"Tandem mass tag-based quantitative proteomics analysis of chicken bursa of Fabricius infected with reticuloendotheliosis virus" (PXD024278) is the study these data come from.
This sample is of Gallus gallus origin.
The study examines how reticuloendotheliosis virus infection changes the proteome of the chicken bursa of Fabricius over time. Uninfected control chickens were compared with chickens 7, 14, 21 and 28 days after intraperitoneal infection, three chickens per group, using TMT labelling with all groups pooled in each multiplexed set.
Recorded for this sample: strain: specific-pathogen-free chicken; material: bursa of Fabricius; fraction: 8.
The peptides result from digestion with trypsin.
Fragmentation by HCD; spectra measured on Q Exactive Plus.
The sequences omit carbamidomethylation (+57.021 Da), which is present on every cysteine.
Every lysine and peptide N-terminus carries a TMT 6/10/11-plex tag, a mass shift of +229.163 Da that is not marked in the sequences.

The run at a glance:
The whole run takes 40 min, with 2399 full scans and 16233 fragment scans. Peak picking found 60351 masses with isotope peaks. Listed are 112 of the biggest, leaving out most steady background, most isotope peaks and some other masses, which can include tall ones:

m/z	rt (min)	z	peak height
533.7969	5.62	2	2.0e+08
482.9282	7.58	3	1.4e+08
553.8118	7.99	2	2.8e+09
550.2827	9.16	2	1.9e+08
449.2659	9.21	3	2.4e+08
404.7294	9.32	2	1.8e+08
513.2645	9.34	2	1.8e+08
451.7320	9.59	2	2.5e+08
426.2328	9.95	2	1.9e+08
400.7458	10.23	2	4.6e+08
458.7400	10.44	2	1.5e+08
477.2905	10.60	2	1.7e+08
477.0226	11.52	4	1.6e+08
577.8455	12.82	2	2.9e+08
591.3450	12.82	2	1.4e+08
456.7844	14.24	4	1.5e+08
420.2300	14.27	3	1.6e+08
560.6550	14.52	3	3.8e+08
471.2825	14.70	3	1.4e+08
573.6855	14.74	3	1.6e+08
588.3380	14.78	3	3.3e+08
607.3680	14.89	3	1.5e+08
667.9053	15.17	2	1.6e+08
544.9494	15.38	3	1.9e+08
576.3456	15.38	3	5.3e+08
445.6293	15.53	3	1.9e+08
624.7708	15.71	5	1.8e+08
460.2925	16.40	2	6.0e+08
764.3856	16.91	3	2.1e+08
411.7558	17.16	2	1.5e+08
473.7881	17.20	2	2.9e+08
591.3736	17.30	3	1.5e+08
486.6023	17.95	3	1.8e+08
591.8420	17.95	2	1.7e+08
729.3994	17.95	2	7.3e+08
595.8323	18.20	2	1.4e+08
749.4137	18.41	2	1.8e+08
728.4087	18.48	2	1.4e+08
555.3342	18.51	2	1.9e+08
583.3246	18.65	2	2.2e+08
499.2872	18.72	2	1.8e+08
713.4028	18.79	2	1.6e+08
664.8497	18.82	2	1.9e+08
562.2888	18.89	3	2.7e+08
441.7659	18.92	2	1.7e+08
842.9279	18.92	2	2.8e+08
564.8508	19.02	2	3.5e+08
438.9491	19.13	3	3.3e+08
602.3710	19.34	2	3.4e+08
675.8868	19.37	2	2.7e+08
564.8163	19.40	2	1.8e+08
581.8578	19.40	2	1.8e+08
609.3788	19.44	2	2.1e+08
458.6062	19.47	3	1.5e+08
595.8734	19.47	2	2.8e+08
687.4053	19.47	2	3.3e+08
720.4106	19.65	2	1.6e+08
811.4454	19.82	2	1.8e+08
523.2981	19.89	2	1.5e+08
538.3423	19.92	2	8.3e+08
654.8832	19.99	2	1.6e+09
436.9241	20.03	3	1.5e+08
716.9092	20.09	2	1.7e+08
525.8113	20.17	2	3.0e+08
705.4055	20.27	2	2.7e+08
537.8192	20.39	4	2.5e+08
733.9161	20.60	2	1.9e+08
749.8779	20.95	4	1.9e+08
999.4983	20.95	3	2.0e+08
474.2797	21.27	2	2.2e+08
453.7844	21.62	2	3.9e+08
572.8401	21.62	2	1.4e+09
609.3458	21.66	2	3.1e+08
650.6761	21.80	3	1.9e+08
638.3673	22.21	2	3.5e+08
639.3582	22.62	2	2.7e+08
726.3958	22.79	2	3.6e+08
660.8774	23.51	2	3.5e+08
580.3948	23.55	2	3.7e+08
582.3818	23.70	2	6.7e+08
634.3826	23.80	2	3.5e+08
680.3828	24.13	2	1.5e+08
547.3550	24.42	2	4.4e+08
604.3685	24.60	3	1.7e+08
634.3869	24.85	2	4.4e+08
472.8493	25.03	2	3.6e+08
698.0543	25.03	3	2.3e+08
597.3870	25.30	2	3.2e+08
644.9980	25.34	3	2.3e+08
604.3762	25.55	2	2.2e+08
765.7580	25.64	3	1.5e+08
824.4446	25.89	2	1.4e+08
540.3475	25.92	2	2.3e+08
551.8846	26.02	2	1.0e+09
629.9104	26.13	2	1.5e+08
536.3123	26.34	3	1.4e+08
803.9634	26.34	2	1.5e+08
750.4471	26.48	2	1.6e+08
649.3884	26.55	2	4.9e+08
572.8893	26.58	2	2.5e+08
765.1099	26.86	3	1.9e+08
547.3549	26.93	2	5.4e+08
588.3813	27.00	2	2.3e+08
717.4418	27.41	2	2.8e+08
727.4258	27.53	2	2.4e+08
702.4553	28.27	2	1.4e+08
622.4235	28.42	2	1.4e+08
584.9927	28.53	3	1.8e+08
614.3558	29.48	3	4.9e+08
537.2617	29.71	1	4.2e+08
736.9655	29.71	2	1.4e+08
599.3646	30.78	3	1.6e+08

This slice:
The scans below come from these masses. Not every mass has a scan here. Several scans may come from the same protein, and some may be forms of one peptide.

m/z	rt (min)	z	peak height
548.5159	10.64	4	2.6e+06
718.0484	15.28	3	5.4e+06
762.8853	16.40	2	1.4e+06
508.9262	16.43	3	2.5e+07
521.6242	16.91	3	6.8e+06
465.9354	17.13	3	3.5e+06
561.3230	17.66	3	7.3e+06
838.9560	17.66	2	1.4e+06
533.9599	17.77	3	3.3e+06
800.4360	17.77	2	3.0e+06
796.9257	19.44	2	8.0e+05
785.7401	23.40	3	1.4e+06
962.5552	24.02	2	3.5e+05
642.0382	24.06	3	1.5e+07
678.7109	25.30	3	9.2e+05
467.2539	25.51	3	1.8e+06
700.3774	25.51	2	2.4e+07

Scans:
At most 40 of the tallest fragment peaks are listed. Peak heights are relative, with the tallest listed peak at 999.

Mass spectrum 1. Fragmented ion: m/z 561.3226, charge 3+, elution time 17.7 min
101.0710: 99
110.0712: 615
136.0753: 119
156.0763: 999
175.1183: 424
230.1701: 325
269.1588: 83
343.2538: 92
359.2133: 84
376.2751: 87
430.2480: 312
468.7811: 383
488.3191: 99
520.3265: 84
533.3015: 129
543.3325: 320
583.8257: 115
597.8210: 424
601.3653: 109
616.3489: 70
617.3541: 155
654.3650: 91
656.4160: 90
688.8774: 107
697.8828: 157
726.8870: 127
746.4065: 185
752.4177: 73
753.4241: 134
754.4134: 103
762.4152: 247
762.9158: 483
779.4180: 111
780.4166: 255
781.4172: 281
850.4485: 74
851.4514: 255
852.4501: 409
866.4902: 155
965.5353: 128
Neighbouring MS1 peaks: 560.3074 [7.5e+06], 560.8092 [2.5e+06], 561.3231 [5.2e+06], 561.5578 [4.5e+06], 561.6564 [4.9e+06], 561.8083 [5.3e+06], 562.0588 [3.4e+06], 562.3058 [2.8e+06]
Assignments: 175.1183 y1 +R | 488.3191 y4 +ISL | 617.3541 y5 +E | 746.4065 y6 +E | 468.7811 b4^2 | 533.3015 b5^2 +E | 597.8210 b6^2 +E | 654.3650 b7^2 +I | 697.8828 b8^2 +S | 754.4134 b9^2 +L | 688.8774 b8-H2O^2 | 136.0753 Imm-Y | 230.1701 intact tag
First choice: AKYDEEISLR, 99%

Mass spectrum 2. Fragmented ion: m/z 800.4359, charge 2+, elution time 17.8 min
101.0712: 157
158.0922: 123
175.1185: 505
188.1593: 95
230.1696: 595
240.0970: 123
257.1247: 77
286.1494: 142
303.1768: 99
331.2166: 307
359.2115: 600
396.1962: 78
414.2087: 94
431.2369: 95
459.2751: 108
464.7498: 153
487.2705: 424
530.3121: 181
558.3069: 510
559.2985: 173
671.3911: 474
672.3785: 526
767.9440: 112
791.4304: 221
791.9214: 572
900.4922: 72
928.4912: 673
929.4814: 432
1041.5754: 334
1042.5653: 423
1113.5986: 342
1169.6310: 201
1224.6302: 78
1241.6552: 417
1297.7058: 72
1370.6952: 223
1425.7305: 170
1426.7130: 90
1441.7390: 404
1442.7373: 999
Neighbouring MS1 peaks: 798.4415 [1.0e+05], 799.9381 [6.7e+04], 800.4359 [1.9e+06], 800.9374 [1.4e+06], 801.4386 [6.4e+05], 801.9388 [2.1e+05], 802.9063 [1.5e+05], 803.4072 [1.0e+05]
Assignments: 175.1185 y1 +R | 303.1768 y2 +Q | 431.2369 y3 +Q | 559.2985 y4 +Q | 672.3785 y5 +L | 929.4814 y7 +QE | 1042.5653 y8 +L | 1113.5986 y9 +A | 1241.6552 y10 +Q | 359.2115 b1 +E | 487.2705 b2 +Q | 558.3069 b3 +A | 671.3911 b4 +L | 928.4912 b6 +QE | 1041.5754 b7 +L | 1169.6310 b8 +Q | 158.0922 y1-NH3 | 286.1494 y2-NH3 | 414.2087 y3-NH3 | 1224.6302 y10-NH3 | 331.2166 a1 | 459.2751 a2 | 530.3121 a3 | 900.4922 a6 | 791.4304 p-H2O^2 | 791.9214 p-NH3^2 | 257.1247 int. QQ | 101.0712 Imm-Q | 230.1696 intact tag
First choice: EQALQELQQQR, 99%

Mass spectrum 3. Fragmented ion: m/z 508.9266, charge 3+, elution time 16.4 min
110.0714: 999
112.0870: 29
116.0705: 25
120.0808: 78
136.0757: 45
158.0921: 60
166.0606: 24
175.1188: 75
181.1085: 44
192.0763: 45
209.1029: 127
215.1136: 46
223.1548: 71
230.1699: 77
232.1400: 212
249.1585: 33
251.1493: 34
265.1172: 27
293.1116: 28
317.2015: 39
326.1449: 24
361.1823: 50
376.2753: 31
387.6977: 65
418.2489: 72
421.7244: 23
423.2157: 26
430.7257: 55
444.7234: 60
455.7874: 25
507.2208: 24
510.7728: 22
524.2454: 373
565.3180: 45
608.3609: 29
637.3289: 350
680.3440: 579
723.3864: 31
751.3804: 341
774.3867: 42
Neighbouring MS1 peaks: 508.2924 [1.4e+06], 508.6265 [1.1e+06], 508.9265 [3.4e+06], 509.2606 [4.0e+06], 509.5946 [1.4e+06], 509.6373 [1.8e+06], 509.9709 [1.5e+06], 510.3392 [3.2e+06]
Assignments: 175.1188 y1 +R | 232.1400 y2 +G | 361.1823 y3 +E | 524.2454 y4 +Y | 637.3289 y5 +I | 774.3867 y6 +H | 387.6977 y6^2 | 423.2157 y7^2 +A | 317.2015 b1 +S | 418.2489 b2 +T | 565.3180 b3 +F | 680.3440 b4 +D | 751.3804 b5 +A | 444.7234 b6^2 +H | 158.0921 y1-NH3 | 215.1136 y2-NH3 | 507.2208 y4-NH3 | 723.3864 a5 | 181.1085 int. AH-CO | 209.1029 int. AH | 223.1548 int. HI-CO | 251.1493 int. HI | 265.1172 int. YE-CO | 293.1116 int. YE | 110.0714 Imm-H | 112.0870 Imm-R-NH3 | 120.0808 Imm-F | 136.0757 Imm-Y | 230.1699 intact tag
First choice: STFDAHIYEGR, 99%

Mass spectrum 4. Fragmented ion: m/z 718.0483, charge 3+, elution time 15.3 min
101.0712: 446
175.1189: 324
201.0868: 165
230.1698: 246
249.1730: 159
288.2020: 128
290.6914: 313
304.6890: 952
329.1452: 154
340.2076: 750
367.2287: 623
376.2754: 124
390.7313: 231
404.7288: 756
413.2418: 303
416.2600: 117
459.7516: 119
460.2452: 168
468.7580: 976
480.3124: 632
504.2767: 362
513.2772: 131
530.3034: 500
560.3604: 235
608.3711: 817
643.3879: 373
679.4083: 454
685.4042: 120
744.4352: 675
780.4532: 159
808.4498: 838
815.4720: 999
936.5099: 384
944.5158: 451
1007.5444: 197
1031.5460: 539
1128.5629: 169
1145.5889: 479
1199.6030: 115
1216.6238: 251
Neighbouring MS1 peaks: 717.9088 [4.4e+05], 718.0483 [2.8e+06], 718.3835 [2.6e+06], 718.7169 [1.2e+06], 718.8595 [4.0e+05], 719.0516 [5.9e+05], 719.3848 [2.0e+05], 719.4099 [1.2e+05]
Assignments: 175.1189 y1 +R | 288.2020 y2 +L | 416.2600 y3 +Q | 530.3034 y4 +N | 643.3879 y5 +I | 744.4352 y6 +T | 815.4720 y7 +A | 944.5158 y8 +E | 1031.5460 y9 +S | 1145.5889 y10 +N | 1216.6238 y11 +A | 367.2287 b1 +H | 480.3124 b2 +L | 608.3711 b3 +Q | 304.6890 b3^2 | 679.4083 b4 +A | 340.2076 b4^2 | 808.4498 b5 +E | 404.7288 b5^2 | 936.5099 b6 +Q | 468.7580 b6^2 | 1007.5444 b7 +A | 504.2767 b7^2 | 513.2772 y4-NH3 | 1128.5629 y10-NH3 | 1199.6030 y11-NH3 | 459.7516 b6-H2O^2 | 460.2452 b6-NH3^2 | 780.4532 a5 | 201.0868 int. AE | 329.1452 int. QAE | 101.0712 Imm-Q | 230.1698 intact tag
First choice: HLQAEQANSEATINQLR, 99%

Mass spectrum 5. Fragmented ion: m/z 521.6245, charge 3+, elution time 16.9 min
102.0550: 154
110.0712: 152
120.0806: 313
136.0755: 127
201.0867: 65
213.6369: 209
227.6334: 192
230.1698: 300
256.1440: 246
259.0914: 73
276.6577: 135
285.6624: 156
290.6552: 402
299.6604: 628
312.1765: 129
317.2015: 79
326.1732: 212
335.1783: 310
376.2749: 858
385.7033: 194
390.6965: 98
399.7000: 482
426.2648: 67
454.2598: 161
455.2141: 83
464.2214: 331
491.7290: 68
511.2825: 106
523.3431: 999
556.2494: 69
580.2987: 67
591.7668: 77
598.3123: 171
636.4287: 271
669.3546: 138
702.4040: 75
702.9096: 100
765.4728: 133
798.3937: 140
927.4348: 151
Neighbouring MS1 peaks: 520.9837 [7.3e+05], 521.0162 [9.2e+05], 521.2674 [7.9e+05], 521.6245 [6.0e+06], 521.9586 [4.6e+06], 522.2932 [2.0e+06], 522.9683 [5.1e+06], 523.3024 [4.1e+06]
Assignments: 376.2749 y1 +K | 523.3431 y2 +F | 636.4287 y3 +L | 765.4728 y4 +E | 317.2015 b1 +S | 454.2598 b2 +H | 227.6334 b2^2 | 511.2825 b3 +G | 256.1440 b3^2 | 598.3123 b4 +S | 299.6604 b4^2 | 669.3546 b5 +A | 335.1783 b5^2 | 798.3937 b6 +E | 399.7000 b6^2 | 927.4348 b7 +E | 464.2214 b7^2 | 580.2987 b4-H2O | 290.6552 b4-H2O^2 | 326.1732 b5-H2O^2 | 390.6965 b6-H2O^2 | 455.2141 b7-H2O^2 | 426.2648 a2 | 201.0867 int. AE | 259.0914 int. EE | 102.0550 Imm-E | 110.0712 Imm-H | 120.0806 Imm-F | 230.1698 intact tag
First choice: SHGSAEELFK, 99%

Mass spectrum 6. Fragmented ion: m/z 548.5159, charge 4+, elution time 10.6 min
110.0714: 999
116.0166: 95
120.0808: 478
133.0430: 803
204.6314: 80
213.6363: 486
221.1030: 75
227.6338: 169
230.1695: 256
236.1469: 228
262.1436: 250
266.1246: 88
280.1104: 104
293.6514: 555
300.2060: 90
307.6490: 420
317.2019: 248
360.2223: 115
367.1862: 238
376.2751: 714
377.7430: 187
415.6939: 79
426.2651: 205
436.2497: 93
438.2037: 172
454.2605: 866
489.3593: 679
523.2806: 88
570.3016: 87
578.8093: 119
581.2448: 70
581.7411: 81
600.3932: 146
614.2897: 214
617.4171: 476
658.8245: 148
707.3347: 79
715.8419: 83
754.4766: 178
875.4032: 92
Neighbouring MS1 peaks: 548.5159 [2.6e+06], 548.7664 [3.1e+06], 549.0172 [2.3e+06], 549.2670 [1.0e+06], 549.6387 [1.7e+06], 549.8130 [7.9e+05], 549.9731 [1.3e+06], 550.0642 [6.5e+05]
Assignments: 376.2751 y1 +K | 489.3593 y2 +I | 617.4171 y3 +Q | 754.4766 y4 +H | 377.7430 y4^2 | 578.8093 y8^2 | 658.8245 y9^2 +C | 715.8419 y10^2 +N | 317.2019 b1 +S | 454.2605 b2 +H | 227.6338 b2^2 | 614.2897 b3 +C | 307.6490 b3^2 | 875.4032 b5 +FN | 438.2037 b5^2 | 600.3932 y3-NH3 | 570.3016 y8-NH3^2 | 707.3347 y10-NH3^2 | 436.2497 b2-H2O | 581.2448 b8-H2O^2 | 426.2651 a2 | 266.1246 int. HQ | 110.0714 Imm-H | 120.0808 Imm-F | 133.0430 Imm-C(cam) | 230.1695 intact tag | 581.7411 b8-H2O^2 M+1
First choice: SHCFNCGSEEHQIK, 99%

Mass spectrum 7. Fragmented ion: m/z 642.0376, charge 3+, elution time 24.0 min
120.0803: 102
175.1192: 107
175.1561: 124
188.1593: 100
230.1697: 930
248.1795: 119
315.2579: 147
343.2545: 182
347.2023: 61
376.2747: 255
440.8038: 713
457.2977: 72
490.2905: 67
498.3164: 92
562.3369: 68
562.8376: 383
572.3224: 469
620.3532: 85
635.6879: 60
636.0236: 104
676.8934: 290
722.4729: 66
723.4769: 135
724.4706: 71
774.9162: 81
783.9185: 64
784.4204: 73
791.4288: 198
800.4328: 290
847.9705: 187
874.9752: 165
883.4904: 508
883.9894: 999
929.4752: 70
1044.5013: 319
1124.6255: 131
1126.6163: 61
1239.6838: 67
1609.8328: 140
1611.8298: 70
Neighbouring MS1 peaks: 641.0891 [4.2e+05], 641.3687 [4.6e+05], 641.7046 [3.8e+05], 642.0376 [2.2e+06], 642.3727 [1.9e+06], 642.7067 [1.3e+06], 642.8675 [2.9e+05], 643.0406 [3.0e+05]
Assignments: 376.2747 y1 +K | 440.8038 y3^2 +FK | 498.3164 y4^2 +D | 562.8376 y5^2 +E | 1239.6838 y6 +D | 620.3532 y6^2 | 676.8934 y7^2 +I | 791.4288 y9^2 +ND | 343.2545 b1 +L | 457.2977 b2 +N | 572.3224 b3 +D | 800.4328 b5 +ID | 929.4752 b6 +E | 1044.5013 b7 +D | 774.9162 b9^2 +FK | 315.2579 a1 | 120.0803 Imm-F | 230.1697 intact tag
First choice: LNDIDEDFKK, 99%

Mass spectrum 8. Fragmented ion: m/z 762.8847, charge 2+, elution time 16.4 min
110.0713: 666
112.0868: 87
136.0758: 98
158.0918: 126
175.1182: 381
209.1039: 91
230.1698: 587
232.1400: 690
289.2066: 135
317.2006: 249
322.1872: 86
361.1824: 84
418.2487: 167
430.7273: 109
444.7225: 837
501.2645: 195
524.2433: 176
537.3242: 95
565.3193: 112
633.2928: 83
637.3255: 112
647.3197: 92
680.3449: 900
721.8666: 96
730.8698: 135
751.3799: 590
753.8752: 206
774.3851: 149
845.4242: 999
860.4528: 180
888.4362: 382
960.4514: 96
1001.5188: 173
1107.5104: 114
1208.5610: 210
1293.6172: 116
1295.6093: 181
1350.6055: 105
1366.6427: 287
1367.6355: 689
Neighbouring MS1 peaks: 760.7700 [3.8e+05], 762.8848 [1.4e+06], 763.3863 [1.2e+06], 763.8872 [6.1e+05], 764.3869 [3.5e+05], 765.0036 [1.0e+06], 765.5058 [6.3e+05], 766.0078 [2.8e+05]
The same neutral mass as scan 3, at another charge and at about the same time. Recurring here: scan 3's b5, b6^2, y1, y2, y3, y4, y5 and y6.
Assignments: 175.1182 y1 +R | 232.1400 y2 +G | 361.1824 y3 +E | 524.2433 y4 +Y | 637.3255 y5 +I | 774.3851 y6 +H | 845.4242 y7 +A | 960.4514 y8 +D | 1107.5104 y9 +F | 1208.5610 y10 +T | 317.2006 b1 +S | 418.2487 b2 +T | 565.3193 b3 +F | 680.3449 b4 +D | 751.3799 b5 +A | 888.4362 b6 +H | 444.7225 b6^2 | 1001.5188 b7 +I | 501.2645 b7^2 | 1293.6172 b9 +YE | 647.3197 b9^2 | 158.0918 y1-NH3 | 289.2066 a1 | 537.3242 a3 | 753.8752 p-H2O^2 | 209.1039 int. AH | 322.1872 int. AHI | 110.0713 Imm-H | 112.0868 Imm-R-NH3 | 136.0758 Imm-Y | 230.1698 intact tag
First choice: STFDAHIYEGR, 99%

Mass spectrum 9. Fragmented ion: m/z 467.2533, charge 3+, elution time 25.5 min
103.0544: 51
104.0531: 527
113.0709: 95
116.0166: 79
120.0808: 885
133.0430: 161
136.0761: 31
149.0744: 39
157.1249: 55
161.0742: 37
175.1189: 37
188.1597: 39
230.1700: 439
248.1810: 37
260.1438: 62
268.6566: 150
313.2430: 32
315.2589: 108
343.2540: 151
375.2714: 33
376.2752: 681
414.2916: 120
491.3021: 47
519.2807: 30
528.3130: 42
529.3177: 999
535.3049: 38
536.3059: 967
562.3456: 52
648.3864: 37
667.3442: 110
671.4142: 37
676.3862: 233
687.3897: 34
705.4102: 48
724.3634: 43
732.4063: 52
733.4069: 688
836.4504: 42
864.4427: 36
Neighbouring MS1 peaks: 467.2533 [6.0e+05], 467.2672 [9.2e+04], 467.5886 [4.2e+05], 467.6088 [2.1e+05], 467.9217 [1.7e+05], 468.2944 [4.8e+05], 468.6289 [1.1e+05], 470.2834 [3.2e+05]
Assignments: 376.2752 y1 +K | 536.3059 y2 +C | 268.6566 y2^2 | 667.3442 y3 +M | 724.3634 y4 +G | 343.2540 b1 +I | 414.2916 b2 +A | 529.3177 b3 +D | 676.3862 b4 +F | 733.4069 b5 +G | 864.4427 b6 +M | 519.2807 y2-NH3 | 260.1438 y2-NH3^2 | 315.2589 a1 | 648.3864 a4 | 705.4102 a5 | 836.4504 a6 | 104.0531 Imm-M | 120.0808 Imm-F | 133.0430 Imm-C(cam) | 230.1700 intact tag
First choice: IADFGMCK, 90%; else LADFGMCK, 10%
The I/L forms fit the peaks equally well.

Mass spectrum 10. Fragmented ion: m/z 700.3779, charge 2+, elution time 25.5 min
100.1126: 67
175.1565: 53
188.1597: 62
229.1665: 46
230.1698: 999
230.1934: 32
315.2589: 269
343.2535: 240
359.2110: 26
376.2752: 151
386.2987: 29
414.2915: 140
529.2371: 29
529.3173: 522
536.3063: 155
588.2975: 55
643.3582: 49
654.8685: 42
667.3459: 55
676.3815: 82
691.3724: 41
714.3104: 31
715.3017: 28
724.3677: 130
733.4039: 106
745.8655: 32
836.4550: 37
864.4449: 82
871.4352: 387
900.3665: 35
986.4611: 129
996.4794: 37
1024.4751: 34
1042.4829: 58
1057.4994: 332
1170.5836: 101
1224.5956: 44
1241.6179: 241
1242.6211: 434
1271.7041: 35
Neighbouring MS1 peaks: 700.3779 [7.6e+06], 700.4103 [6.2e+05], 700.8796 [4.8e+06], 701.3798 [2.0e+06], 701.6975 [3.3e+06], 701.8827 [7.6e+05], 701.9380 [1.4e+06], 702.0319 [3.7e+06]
The same neutral mass as scan 9, in a different charge state and at about the same time. Recurring here: scan 9's b3, b4, b5, b6, y1, y2, y3 and y4.
Assignments: 376.2752 y1 +K | 536.3063 y2 +C | 667.3459 y3 +M | 724.3677 y4 +G | 871.4352 y5 +F | 986.4611 y6 +D | 1057.4994 y7 +A | 343.2535 b1 +I | 414.2915 b2 +A | 529.3173 b3 +D | 676.3815 b4 +F | 733.4039 b5 +G | 864.4449 b6 +M | 1024.4751 b7 +C | 315.2589 a1 | 386.2987 a2 | 836.4550 a6 | 996.4794 a7 | 691.3724 p-H2O^2 | 230.1698 intact tag
First choice: IADFGMCK, 90%; else LADFGMCK, 10%
The I/L forms fit the peaks equally well.

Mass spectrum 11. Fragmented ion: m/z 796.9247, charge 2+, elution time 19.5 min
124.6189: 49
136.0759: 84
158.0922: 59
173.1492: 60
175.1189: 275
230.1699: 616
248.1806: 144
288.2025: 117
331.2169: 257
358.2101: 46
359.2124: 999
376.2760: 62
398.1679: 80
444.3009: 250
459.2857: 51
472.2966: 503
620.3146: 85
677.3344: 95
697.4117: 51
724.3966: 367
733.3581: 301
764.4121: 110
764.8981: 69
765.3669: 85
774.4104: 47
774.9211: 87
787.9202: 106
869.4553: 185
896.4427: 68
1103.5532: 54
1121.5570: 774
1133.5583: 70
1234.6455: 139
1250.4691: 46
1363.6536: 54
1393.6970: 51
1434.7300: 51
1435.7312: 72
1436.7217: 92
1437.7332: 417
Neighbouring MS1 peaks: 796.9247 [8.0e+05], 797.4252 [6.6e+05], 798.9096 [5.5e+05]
Assignments: 175.1189 y1 +R | 724.3966 y6 | 896.4427 y8 +GD | 1121.5570 y10 +PQ | 1234.6455 y11 +I | 359.2124 b1 +E | 472.2966 b2 +I | 697.4117 b4 +PQ | 869.4553 b6 +GD | 1133.5583 b8 +YT | 158.0922 y1-NH3 | 1103.5532 y10-H2O | 331.2169 a1 | 444.3009 a2 | 787.9202 p-H2O^2 | 398.1679 int. PQGD | 136.0759 Imm-Y | 230.1699 intact tag
First choice: EIPQGDYTITAR, 98%

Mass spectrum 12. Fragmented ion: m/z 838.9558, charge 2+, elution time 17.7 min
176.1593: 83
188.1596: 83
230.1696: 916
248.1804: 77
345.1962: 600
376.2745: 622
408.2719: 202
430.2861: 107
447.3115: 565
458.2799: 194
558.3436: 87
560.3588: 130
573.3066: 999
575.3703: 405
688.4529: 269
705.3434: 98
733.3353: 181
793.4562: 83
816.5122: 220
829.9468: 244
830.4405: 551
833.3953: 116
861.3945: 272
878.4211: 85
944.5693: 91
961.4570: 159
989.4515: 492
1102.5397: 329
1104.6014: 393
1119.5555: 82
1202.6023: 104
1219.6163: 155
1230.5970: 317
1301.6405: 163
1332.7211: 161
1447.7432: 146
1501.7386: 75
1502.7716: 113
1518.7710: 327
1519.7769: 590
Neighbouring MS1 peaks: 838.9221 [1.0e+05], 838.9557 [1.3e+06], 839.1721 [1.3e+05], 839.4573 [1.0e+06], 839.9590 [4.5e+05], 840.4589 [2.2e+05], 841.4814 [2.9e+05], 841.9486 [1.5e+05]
Assignments: 376.2745 y1 +K | 447.3115 y2 +A | 575.3703 y3 +Q | 688.4529 y4 +L | 816.5122 y5 +Q | 944.5693 y6 +Q | 1104.6014 y7 +C | 1219.6163 y8 +D | 1332.7211 y9 +L | 345.1962 b1 +D | 458.2799 b2 +L | 573.3066 b3 +D | 733.3353 b4 +C | 861.3945 b5 +Q | 989.4515 b6 +Q | 1102.5397 b7 +L | 1230.5970 b8 +Q | 1301.6405 b9 +A | 558.3436 y3-NH3 | 1202.6023 y8-NH3 | 430.2861 a2 | 705.3434 a4 | 833.3953 a5 | 961.4570 a6 | 829.9468 p-H2O^2 | 830.4405 p-NH3^2 | 230.1696 intact tag
First choice: DLDCQQLQAK, 99%

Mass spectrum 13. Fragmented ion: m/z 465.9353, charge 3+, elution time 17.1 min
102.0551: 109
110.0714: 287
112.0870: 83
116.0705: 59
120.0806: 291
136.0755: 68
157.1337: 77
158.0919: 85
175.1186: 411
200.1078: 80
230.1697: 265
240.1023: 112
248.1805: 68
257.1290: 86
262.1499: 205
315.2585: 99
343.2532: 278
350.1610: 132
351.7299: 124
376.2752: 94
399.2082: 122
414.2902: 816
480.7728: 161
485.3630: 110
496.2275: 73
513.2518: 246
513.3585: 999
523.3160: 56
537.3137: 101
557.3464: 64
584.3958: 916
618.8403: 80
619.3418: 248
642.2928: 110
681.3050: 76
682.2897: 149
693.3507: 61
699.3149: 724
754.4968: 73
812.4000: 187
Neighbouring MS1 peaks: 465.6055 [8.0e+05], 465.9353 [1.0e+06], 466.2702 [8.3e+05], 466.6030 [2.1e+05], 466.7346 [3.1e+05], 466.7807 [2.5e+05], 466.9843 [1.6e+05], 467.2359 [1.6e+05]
Assignments: 175.1186 y1 +R | 262.1499 y2 +S | 399.2082 y3 +H | 200.1078 y3^2 | 513.2518 y4 +N | 257.1290 y4^2 | 642.2928 y5 +E | 699.3149 y6 +G | 350.1610 y6^2 | 812.4000 y7 +L | 343.2532 b1 +I | 414.2902 b2 +A | 513.3585 b3 +V | 584.3958 b4 +A | 754.4968 b6 +LG | 158.0919 y1-NH3 | 496.2275 y4-NH3 | 681.3050 y6-H2O | 682.2897 y6-NH3 | 315.2585 a1 | 485.3630 a3 | 102.0551 Imm-E | 110.0714 Imm-H | 112.0870 Imm-R-NH3 | 230.1697 intact tag
First choice: IAVALGENHSR, 99%

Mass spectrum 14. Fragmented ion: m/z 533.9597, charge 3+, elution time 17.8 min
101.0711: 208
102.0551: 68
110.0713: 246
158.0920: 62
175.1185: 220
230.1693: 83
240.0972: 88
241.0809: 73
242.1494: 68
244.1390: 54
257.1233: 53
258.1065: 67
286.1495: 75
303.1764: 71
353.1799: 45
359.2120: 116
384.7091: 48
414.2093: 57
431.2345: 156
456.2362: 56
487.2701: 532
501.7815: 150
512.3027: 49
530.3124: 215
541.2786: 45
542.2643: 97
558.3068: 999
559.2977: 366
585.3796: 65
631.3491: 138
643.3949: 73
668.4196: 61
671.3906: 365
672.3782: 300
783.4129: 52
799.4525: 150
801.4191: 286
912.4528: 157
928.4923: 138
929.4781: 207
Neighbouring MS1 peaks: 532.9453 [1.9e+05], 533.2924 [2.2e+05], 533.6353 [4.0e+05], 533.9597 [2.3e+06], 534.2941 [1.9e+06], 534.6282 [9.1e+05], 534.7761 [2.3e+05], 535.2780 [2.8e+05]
The same neutral mass as scan 2, in a different charge state and at about the same time. The peaks in common include that scan's b4, b6, y1, y2, y3, y4, y5 and y7.
Assignments: 175.1185 y1 +R | 303.1764 y2 +Q | 431.2345 y3 +Q | 559.2977 y4 +Q | 672.3782 y5 +L | 801.4191 y6 +E | 929.4781 y7 +Q | 359.2120 b1 +E | 487.2701 b2 +Q | 558.3068 b3 +A | 671.3906 b4 +L | 799.4525 b5 +Q | 928.4923 b6 +E | 158.0920 y1-NH3 | 286.1495 y2-NH3 | 414.2093 y3-NH3 | 542.2643 y4-NH3 | 783.4129 y6-H2O | 912.4528 y7-NH3 | 456.2362 y7-H2O^2 | 541.2786 b3-NH3 | 530.3124 a3 | 643.3949 a4 | 240.0972 int. QE-H2O | 242.1494 int. LQ | 257.1233 int. QQ | 258.1065 int. QE | 101.0711 Imm-Q | 102.0551 Imm-E | 230.1693 intact tag
First choice: EQALQELQQQR, 99%

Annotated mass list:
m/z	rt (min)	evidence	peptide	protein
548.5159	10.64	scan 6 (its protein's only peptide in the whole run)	SHCFNCGSEEHQIK	ZCCHC8 (rests on one peptide)
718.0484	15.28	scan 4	HLQAEQANSEATINQLR	EEA1
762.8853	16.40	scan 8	STFDAHIYEGR	PRKCD
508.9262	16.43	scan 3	STFDAHIYEGR	PRKCD
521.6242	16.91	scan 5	SHGSAEELFK	EEA1
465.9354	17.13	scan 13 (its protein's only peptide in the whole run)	IAVALGENHSR	IPO13 (rests on one peptide)
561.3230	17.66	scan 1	AKYDEEISLR	EEA1
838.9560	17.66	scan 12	DLDCQQLQAK	EEA1
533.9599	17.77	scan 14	EQALQELQQQR	EEA1
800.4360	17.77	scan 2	EQALQELQQQR	EEA1
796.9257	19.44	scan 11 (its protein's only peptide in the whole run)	EIPQGDYTITAR	LY86 (rests on one peptide)
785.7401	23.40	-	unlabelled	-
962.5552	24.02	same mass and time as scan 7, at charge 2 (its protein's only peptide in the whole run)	LNDIDEDFKK	ATL2 (rests on one peptide)
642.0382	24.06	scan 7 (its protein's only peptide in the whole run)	LNDIDEDFKK	ATL2 (rests on one peptide)
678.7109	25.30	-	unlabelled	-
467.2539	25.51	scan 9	IADFGMCK	PRKCD
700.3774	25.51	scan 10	IADFGMCK	PRKCD

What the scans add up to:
- Scans 1, 2, 4, 5, 12 and 14: 5 peptides of Early endosome antigen 1 (EEA1, A0A8V0YKN1). These scans cover residues 90-99, 216-225, 296-312, 382-391 and 786-796 of its 1450 residues.
- Scans 3, 8, 9 and 10: 2 peptides of Protein kinase C delta type (PRKCD, F1P3G1). These scans cover residues 57-67 and 512-519 of its 699 residues.